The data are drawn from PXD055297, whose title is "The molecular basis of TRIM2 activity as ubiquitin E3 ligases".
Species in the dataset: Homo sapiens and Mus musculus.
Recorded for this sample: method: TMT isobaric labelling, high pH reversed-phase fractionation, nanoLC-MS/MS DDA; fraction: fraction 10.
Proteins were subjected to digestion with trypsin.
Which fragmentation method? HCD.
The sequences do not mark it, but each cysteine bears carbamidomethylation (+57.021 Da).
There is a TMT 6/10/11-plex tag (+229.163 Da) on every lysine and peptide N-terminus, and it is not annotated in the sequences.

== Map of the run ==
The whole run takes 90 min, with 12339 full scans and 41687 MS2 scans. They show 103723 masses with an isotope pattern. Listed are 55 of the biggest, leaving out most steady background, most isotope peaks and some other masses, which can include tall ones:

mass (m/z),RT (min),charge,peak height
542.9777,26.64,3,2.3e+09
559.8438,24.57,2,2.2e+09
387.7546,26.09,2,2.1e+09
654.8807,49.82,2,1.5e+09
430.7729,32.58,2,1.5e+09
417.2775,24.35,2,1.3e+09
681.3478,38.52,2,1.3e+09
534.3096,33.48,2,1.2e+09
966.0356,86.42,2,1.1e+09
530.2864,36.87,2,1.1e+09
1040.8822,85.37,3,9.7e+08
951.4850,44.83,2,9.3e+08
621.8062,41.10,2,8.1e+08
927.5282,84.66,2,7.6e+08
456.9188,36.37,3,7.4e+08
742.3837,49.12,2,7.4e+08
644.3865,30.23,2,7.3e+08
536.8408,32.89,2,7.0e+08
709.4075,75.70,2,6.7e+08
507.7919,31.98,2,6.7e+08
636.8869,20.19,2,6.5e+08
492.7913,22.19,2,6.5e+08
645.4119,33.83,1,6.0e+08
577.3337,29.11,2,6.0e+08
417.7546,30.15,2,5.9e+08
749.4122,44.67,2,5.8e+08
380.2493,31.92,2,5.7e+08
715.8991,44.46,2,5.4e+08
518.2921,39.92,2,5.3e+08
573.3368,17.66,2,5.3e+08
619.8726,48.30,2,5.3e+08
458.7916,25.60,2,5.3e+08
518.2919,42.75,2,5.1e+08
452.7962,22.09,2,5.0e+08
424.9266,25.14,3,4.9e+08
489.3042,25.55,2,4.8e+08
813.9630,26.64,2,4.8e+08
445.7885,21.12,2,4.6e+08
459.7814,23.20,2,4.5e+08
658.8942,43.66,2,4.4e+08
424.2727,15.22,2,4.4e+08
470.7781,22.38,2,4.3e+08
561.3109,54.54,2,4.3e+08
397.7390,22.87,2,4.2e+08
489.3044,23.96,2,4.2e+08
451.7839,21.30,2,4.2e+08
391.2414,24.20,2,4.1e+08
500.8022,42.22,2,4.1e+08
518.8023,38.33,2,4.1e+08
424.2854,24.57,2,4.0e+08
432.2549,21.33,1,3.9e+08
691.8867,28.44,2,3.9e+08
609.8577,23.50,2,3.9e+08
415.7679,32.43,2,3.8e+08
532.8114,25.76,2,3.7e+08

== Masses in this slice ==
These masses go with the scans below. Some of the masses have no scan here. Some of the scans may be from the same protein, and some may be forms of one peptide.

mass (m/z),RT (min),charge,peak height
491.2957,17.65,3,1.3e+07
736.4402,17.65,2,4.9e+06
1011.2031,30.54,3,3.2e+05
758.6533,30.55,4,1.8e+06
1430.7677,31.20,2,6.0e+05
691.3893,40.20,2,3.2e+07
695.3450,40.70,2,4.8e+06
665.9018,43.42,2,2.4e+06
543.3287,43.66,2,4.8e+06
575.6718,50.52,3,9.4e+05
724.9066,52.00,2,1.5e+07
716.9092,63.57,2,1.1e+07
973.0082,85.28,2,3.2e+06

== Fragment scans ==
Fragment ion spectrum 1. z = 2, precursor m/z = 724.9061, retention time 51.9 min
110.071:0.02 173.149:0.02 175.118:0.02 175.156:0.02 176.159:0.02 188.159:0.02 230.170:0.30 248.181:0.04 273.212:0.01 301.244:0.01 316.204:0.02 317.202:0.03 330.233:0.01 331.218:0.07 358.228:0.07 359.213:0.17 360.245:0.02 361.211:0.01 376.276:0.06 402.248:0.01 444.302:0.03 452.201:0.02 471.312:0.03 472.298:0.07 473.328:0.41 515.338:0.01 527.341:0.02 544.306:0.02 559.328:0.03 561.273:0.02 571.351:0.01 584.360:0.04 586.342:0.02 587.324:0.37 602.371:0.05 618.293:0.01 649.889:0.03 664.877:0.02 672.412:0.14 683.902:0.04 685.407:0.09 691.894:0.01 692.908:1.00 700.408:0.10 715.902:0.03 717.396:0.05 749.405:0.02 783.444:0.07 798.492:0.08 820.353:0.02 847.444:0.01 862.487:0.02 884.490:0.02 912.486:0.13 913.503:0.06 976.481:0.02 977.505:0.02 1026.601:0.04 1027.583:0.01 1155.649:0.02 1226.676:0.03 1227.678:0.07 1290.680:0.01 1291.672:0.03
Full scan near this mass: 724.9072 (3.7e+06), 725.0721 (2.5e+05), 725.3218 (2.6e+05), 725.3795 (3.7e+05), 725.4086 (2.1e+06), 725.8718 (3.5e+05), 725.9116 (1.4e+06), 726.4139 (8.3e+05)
Peak labels: 376.276 (y1 +K) | 473.328 (y2 +P) | 602.371 (y3 +E) | 749.405 (y4 +M(+15.99)) | 862.487 (y5 +I) | 359.213 (b1 +E) | 472.298 (b2 +L) | 587.324 (b3 +D) | 700.408 (b4 +I) | 847.444 (b5 +M(+15.99)) | 976.481 (b6 +E) | 584.360 (y3-H2O) | 685.407 (y4-CH4SO) | 798.492 (y5-CH4SO) | 1026.601 (y7-CH4SO) | 783.444 (b5-CH4SO) | 912.486 (b6-CH4SO) | 331.218 (a1) | 444.302 (a2) | 559.328 (a3) | 672.412 (a4) | 692.908 (precursor-CH4SO++) | 715.902 (precursor-H2O++) | 230.170 (whole tag)
Peptide call: ELDIM(+15.99)EPK
Probability: 99%
Source protein: 26S proteasome non-ATPase regulatory subunit 2 (Psmd2, Q8VDM4)

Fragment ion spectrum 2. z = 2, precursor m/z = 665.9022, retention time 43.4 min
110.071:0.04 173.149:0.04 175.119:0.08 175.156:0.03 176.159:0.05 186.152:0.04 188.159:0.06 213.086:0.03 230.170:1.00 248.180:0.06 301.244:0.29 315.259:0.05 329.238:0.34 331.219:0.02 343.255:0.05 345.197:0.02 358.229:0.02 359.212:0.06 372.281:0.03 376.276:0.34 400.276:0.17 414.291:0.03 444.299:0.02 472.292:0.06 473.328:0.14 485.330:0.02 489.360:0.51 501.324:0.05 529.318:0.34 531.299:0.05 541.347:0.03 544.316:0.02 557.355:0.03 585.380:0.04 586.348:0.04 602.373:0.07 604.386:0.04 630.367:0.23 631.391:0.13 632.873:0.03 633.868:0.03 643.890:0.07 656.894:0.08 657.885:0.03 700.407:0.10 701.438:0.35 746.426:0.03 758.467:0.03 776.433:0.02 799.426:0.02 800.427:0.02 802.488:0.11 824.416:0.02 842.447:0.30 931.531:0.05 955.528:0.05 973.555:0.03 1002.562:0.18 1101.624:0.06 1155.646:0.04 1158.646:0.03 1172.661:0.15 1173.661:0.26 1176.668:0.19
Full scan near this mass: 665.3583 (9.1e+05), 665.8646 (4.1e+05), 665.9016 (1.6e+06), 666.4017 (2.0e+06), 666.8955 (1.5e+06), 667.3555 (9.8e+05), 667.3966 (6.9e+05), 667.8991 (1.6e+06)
Peak labels: 376.276 (y1 +K) | 489.360 (y2 +I) | 604.386 (y3 +D) | 701.438 (y4 +P) | 802.488 (y5 +T) | 931.531 (y6 +E) | 1002.562 (y7 +A) | 329.238 (b1 +V) | 400.276 (b2 +A) | 529.318 (b3 +E) | 630.367 (b4 +T) | 842.447 (b6 +PD) | 955.528 (b7 +I) | 301.244 (a1) | 372.281 (a2) | 501.324 (a3) | 602.373 (a4) | 656.894 (precursor-H2O++) | 213.086 (int(PD)) | 230.170 (whole tag)
Peptide call: VAETPDIK
Probability: 99%
Source protein: Small ribosomal subunit protein uS7 (Rps5, P97461)

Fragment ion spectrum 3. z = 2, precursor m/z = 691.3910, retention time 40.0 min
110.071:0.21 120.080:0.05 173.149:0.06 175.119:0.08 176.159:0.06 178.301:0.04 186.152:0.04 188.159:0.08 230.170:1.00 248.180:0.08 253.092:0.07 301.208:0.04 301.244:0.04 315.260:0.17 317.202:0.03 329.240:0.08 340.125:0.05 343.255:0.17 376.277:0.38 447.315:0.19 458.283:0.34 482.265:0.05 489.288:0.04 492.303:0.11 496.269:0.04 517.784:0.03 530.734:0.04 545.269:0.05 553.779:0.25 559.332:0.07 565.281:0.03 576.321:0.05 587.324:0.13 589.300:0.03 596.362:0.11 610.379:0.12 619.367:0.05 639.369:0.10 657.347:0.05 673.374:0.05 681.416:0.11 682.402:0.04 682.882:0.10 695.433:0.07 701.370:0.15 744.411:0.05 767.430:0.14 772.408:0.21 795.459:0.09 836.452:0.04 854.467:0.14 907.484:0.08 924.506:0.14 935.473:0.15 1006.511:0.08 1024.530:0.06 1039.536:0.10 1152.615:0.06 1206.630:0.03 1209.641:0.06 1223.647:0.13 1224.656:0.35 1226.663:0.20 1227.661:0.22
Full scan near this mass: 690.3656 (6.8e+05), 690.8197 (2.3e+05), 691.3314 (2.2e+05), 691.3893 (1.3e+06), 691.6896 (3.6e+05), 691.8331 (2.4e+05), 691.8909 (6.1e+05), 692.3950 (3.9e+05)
Peak labels: 376.277 (y1 +K) | 447.315 (y2 +A) | 610.379 (y3 +Y) | 681.416 (y4 +A) | 795.459 (y5 +N) | 924.506 (y6 +E) | 1039.536 (y7 +D) | 343.255 (b1 +I) | 458.283 (b2 +D) | 587.324 (b3 +E) | 701.370 (b4 +N) | 772.408 (b5 +A) | 935.473 (b6 +Y) | 1006.511 (b7 +A) | 907.484 (y6-NH3) | 315.260 (a1) | 559.332 (a3) | 673.374 (a4) | 744.411 (a5) | 682.882 (precursor-NH3++) | 230.170 (whole tag)
Peptide call: IDENAYAK
Probability: 99%
Source protein: 26S proteasome non-ATPase regulatory subunit 2 (Psmd2, Q8VDM4)

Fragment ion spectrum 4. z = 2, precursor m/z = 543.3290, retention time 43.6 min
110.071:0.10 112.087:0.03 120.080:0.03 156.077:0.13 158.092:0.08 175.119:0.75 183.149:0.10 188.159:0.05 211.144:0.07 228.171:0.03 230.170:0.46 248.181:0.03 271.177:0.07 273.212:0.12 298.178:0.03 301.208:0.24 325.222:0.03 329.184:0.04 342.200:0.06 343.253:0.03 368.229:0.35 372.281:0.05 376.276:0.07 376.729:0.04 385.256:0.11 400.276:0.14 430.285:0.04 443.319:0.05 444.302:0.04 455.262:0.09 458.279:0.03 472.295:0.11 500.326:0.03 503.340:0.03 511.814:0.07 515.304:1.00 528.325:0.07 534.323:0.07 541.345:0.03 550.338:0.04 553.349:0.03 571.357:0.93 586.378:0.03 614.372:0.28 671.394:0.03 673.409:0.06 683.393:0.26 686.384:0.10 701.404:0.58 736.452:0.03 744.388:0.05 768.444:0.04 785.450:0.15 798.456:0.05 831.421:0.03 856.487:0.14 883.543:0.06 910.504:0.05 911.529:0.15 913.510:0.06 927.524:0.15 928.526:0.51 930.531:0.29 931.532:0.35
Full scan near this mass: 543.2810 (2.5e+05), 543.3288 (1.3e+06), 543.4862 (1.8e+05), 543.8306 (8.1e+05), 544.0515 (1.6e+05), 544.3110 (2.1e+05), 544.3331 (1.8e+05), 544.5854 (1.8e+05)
Peak labels: 175.119 (y1 +R) | 385.256 (y3 +PL) | 571.357 (y5 +VS) | 686.384 (y6 +D) | 785.450 (y7 +V) | 301.208 (b1 +A) | 400.276 (b2 +V) | 515.304 (b3 +D) | 614.372 (b4 +V) | 701.404 (b5 +S) | 798.456 (b6 +P) | 158.092 (y1-NH3) | 271.177 (y2-NH3) | 368.229 (y3-NH3) | 455.262 (y4-NH3) | 553.349 (y5-H2O) | 683.393 (b5-H2O) | 273.212 (a1) | 372.281 (a2) | 586.378 (a4) | 673.409 (a5) | 534.323 (precursor-H2O++) | 183.149 (int(PL-CO)) | 211.144 (int(PL)) | 298.178 (int(SPL)) | 112.087 (R-NH3 immonium) | 230.170 (whole tag)
Peptide call: AVDVSPLR
Probability: 99%
Source protein: Small ribosomal subunit protein uS7 (Rps5, P97461)

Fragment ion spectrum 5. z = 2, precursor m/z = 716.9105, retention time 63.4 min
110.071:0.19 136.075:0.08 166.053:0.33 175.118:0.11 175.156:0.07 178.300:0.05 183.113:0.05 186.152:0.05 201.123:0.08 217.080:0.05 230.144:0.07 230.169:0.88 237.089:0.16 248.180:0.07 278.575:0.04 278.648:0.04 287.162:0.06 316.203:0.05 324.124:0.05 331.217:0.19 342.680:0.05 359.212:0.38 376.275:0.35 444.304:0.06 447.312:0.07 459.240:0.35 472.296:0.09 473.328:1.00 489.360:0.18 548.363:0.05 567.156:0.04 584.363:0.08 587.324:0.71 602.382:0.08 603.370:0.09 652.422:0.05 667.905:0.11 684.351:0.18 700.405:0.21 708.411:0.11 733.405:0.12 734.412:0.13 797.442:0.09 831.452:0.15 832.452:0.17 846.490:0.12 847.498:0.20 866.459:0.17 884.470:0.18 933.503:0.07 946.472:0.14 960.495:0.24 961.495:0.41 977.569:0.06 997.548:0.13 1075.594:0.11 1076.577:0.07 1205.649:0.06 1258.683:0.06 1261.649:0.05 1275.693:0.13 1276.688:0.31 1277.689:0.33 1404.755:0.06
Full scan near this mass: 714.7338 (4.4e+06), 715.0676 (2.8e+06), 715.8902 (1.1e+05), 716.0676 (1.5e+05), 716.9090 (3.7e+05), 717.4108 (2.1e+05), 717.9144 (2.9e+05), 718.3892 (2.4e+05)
Compared with scan 1, the neutral mass is about 15.99 Da lighter. The peaks in common include that scan's b1, b2, b3, b4, y1, y2 and y3. Shifted by that mass: scan 1's b5 to 831.452, b6 to 960.495, y4 to 733.405, y5 to 846.490.
Peak labels: 376.275 (y1 +K) | 473.328 (y2 +P) | 602.382 (y3 +E) | 733.405 (y4 +M) | 846.490 (y5 +I) | 359.212 (b1 +E) | 472.296 (b2 +L) | 587.324 (b3 +D) | 700.405 (b4 +I) | 831.452 (b5 +M) | 960.495 (b6 +E) | 584.363 (y3-H2O) | 331.217 (a1) | 444.304 (a2) | 230.169 (whole tag)
Peptide call: ELDIMEPK
Probability: 99%
Source protein: 26S proteasome non-ATPase regulatory subunit 2 (Psmd2, Q8VDM4)

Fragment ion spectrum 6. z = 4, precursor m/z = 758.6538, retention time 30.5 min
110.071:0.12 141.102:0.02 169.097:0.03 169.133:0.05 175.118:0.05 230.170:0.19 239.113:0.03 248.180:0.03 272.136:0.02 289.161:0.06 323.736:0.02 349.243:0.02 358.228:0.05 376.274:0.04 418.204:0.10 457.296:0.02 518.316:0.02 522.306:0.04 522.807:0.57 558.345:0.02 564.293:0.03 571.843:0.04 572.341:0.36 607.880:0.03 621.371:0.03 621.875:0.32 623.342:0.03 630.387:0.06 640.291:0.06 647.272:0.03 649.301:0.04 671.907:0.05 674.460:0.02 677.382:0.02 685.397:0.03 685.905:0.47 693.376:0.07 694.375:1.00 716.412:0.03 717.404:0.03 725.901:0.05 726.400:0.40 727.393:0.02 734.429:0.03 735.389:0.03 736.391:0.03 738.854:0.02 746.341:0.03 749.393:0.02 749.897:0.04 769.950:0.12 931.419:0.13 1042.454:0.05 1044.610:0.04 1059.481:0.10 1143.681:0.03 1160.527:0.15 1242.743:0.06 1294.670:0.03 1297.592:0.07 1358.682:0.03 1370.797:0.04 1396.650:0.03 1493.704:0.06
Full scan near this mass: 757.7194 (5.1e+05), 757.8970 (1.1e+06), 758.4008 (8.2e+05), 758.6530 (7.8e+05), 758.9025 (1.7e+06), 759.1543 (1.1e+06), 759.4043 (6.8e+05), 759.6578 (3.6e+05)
Peak labels: 175.118 (y1 +R) | 289.161 (y2 +N) | 418.204 (y3 +E) | 647.272 (y5 +ND) | 746.341 (y6 +V) | 931.419 (y8 +GQ) | 1059.481 (y9 +Q) | 1160.527 (y10 +T) | 1297.592 (y11 +H) | 649.301 (y11++) | 1396.650 (y12 +V) | 1493.704 (y13 +P) | 674.460 (b2 +SK) | 1044.610 (b6) | 522.807 (b6++) | 1143.681 (b7 +V) | 572.341 (b7++) | 1242.743 (b8 +V) | 621.875 (b8++) | 1370.797 (b9 +Q) | 685.905 (b9++) | 734.429 (b10++ +P) | 769.950 (b11++ +A) | 272.136 (y2-NH3) | 1042.454 (y9-NH3) | 640.291 (y11-H2O++) | 141.102 (int(PA-CO)) | 169.097 (int(PA)) | 239.113 (int(HT)) | 110.071 (H immonium) | 230.170 (whole tag)
Peptide call: SKPASDVVQPAPVHTQGQVNDENR
Probability: 99%
Source protein: Protein LSM14 homolog B (Lsm14b, Q8CGC4)

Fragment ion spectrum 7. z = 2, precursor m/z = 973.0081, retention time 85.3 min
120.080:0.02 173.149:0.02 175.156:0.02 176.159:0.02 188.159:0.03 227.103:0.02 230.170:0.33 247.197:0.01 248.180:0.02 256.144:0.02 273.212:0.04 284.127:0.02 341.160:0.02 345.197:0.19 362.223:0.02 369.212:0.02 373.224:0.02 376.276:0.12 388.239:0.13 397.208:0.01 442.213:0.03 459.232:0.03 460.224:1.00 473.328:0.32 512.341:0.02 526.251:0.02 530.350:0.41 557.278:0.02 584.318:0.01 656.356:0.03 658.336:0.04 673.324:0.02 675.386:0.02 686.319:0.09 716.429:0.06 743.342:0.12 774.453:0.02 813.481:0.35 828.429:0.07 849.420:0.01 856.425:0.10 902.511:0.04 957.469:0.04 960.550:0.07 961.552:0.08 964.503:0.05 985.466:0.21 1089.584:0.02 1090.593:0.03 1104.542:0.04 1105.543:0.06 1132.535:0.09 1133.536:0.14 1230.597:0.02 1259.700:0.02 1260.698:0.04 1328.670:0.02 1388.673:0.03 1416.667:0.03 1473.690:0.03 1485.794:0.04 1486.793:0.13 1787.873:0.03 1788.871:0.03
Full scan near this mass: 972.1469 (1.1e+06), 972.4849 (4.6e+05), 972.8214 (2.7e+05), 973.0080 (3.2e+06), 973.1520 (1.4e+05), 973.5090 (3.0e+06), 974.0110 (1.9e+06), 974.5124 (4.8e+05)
Peak labels: 376.276 (y1 +K) | 473.328 (y2 +P) | 530.350 (y3 +G) | 716.429 (y4 +W) | 813.481 (y5 +P) | 960.550 (y6 +F) | 1089.584 (y7 +E) | 1259.700 (y9 +GL) | 1485.794 (y11 +PE) | 345.197 (b1 +D) | 460.224 (b2 +D) | 557.278 (b3 +P) | 686.319 (b4 +E) | 743.342 (b5 +G) | 856.425 (b6 +L) | 985.466 (b7 +E) | 1132.535 (b8 +F) | 512.341 (y3-H2O) | 442.213 (b2-H2O) | 828.429 (a6) | 957.469 (a7) | 1104.542 (a8) | 964.503 (precursor-NH3++) | 227.103 (int(PE)) | 341.160 (int(PWG)) | 397.208 (int(PEGL)) | 526.251 (int(PEGLE)) | 673.324 (int(PEGLEF)) | 120.080 (F immonium) | 230.170 (whole tag) | 961.552 (y6 13C)
Peptide call: DDPEGLEFPWGPK
Probability: 99%
Source protein: Nucleoredoxin (Nxn, P97346)

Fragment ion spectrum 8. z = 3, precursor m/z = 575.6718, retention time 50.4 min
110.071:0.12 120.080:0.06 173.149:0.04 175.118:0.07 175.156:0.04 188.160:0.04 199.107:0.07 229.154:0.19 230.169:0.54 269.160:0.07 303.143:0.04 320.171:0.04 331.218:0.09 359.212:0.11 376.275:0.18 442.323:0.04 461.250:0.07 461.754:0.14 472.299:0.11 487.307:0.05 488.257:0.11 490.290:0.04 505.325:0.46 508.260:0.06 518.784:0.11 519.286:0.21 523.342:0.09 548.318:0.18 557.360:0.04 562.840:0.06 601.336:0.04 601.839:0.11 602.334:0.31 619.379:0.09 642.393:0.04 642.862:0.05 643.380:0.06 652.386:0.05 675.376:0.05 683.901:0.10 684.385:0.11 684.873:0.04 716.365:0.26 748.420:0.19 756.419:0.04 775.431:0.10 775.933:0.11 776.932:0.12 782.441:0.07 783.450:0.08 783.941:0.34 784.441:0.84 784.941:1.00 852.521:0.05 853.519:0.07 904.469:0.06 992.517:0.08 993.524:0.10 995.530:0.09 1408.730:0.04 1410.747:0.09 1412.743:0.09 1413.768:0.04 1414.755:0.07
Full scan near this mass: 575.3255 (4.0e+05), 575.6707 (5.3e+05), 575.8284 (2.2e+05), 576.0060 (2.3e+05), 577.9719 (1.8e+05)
Peak labels: 376.275 (y1 +K) | 523.342 (y2 +F) | 652.386 (y3 +E) | 505.325 (y4++ +K) | 562.840 (y5++ +D) | 619.379 (y6++ +L) | 683.901 (y7++ +E) | 359.212 (b1 +E) | 488.257 (b2 +E) | 601.336 (b3 +L) | 716.365 (b4 +D) | 601.839 (b6++ +KE) | 675.376 (b7++ +F) | 331.218 (a1) | 602.334 (int(DKE)) | 120.080 (F immonium) | 230.169 (whole tag)
Peptide call: EELDKEFK
Probability: 99%
Source protein: Protein LSM14 homolog B (Lsm14b, Q8CGC4)

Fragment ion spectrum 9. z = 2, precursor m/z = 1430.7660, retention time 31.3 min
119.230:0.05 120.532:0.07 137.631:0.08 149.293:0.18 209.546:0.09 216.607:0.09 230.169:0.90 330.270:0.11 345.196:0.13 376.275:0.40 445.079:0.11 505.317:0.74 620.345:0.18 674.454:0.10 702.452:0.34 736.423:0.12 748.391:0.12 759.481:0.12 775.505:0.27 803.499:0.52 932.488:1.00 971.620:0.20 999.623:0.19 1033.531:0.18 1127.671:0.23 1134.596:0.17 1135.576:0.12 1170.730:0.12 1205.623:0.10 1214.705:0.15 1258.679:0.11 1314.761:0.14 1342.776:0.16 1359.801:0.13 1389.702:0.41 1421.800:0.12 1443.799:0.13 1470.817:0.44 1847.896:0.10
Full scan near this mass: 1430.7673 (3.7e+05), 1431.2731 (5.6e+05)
Peak labels: 376.275 (y1 +K) | 505.317 (y2 +E) | 620.345 (y3 +D) | 932.488 (y7) | 1033.531 (y8 +T) | 1205.623 (y10 +AT) | 1389.702 (y12 +PS) | 345.196 (b1 +D) | 702.452 (b2 +K) | 803.499 (b3 +T) | 999.623 (b5 +PV) | 1127.671 (b6 +Q) | 1214.705 (b7 +S) | 1342.776 (b8 +Q) | 1470.817 (b9 +Q) | 674.454 (a2) | 775.505 (a3) | 971.620 (a5) | 230.169 (whole tag)
Peptide call: DKTPVQSQQPSATTPSGADEK with an M+1 precursor
Probability: 99%
Source protein: 26S proteasome non-ATPase regulatory subunit 2 (Psmd2, Q8VDM4)

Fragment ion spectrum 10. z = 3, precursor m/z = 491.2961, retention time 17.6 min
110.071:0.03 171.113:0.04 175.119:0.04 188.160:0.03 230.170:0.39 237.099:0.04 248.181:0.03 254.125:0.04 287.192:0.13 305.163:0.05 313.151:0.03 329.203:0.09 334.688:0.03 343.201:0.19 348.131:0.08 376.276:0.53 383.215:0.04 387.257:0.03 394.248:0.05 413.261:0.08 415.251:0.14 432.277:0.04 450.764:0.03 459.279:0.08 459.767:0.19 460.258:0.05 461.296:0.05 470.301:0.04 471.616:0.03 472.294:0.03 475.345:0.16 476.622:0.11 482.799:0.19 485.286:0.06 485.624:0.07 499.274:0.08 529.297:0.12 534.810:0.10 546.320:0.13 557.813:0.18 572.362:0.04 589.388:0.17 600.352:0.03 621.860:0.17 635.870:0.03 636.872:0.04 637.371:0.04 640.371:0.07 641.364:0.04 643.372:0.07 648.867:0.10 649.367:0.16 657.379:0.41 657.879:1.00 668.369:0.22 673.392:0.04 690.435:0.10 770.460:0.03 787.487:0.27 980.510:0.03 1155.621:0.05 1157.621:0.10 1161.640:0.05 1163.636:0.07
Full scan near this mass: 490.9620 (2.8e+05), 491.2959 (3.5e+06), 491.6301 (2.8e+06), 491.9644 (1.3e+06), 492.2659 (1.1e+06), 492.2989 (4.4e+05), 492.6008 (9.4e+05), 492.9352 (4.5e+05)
Peak labels: 376.276 (y1 +K) | 475.345 (y2 +V) | 589.388 (y3 +N) | 690.435 (y4 +T) | 787.487 (y5 +P) | 394.248 (y5++) | 472.294 (y6++ +R) | 287.192 (b1 +G) | 415.251 (b2 +Q) | 529.297 (b3 +N) | 343.201 (b4++ +R) | 499.274 (b7++ +PTN) | 572.362 (y3-NH3) | 770.460 (y5-NH3) | 668.369 (b4-NH3) | 334.688 (b4-NH3++) | 383.215 (b5-NH3++) | 980.510 (b7-NH3) | 387.257 (a2) | 485.624 (precursor-NH3+++) | 313.151 (int(PTN)) | 230.170 (whole tag)
Peptide call: GQNRPTNVK
Probability: 99%
Source protein: Protein LSM14 homolog B (Lsm14b, Q8CGC4)

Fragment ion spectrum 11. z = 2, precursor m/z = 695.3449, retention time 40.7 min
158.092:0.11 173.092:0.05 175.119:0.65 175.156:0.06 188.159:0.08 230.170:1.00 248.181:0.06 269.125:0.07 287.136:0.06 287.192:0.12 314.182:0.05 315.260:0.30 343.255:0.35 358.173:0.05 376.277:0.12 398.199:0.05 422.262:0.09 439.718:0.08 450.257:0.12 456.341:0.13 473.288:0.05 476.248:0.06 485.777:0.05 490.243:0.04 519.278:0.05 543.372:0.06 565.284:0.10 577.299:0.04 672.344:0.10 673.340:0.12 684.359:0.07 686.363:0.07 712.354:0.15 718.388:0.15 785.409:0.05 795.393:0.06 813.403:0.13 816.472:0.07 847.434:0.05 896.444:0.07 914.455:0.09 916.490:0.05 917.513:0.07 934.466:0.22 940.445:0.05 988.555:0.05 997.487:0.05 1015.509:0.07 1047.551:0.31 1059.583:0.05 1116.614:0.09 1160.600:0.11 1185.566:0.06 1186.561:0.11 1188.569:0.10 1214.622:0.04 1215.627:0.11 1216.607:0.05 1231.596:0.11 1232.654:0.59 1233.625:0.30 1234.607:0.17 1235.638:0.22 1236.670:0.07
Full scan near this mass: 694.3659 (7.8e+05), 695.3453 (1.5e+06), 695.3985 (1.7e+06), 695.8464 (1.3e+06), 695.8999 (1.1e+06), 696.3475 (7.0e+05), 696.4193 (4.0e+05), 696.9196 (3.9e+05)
Peak labels: 175.119 (y1 +R) | 476.248 (y4 +TAE) | 577.299 (y5 +T) | 940.445 (y8 +N(+0.98)FT) | 287.192 (b1 +G) | 450.257 (b2 +Y) | 565.284 (b3 +N(+0.98)) | 712.354 (b4 +F) | 813.403 (b5 +T) | 914.455 (b6 +T) | 1015.509 (b7 +T) | 158.092 (y1-NH3) | 287.136 (y2-NH3) | 358.173 (y3-NH3) | 795.393 (b5-H2O) | 896.444 (b6-H2O) | 997.487 (b7-H2O) | 422.262 (a2) | 684.359 (a4) | 785.409 (a5) | 230.170 (whole tag)
Peptide call: GYN(+0.98)FTTTAER
Probability: 99%
Source protein: Beta-actin-like protein 2 (Actbl2, Q8BFZ3)

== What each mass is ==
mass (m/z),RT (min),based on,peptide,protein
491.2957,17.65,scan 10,GQNRPTNVK,Lsm14b
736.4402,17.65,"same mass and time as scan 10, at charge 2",GQNRPTNVK,Lsm14b
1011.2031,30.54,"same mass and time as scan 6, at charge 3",SKPASDVVQPAPVHTQGQVNDENR,Lsm14b
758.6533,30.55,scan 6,SKPASDVVQPAPVHTQGQVNDENR,Lsm14b
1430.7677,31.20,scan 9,DKTPVQSQQPSATTPSGADEK with an M+1 precursor,Psmd2
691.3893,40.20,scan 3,IDENAYAK,Psmd2
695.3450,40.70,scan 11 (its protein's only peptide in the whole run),GYN(+0.98)FTTTAER,Actbl2 (rests on one peptide)
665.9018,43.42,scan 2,VAETPDIK,Rps5
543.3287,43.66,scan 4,AVDVSPLR,Rps5
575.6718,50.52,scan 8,EELDKEFK,Lsm14b
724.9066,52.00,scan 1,ELDIM(+15.99)EPK,Psmd2
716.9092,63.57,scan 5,ELDIMEPK,Psmd2
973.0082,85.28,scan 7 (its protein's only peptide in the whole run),DDPEGLEFPWGPK,Nxn (rests on one peptide)

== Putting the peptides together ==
- Scans 1, 3, 5 and 9: 3 peptides of 26S proteasome non-ATPase regulatory subunit 2 (Psmd2, Q8VDM4). These scans cover residues 7-27, 221-228 and 336-343 of its 908 residues.
- Scans 2 and 4: 2 peptides of Small ribosomal subunit protein uS7 (Rps5, P97461). These scans cover residues 11-18 and 138-145 of its 204 residues.
- Scans 6, 8 and 10: 3 peptides of Protein LSM14 homolog B (Lsm14b, Q8CGC4). These scans cover residues 194-217, 235-243 and 265-272 of its 385 residues.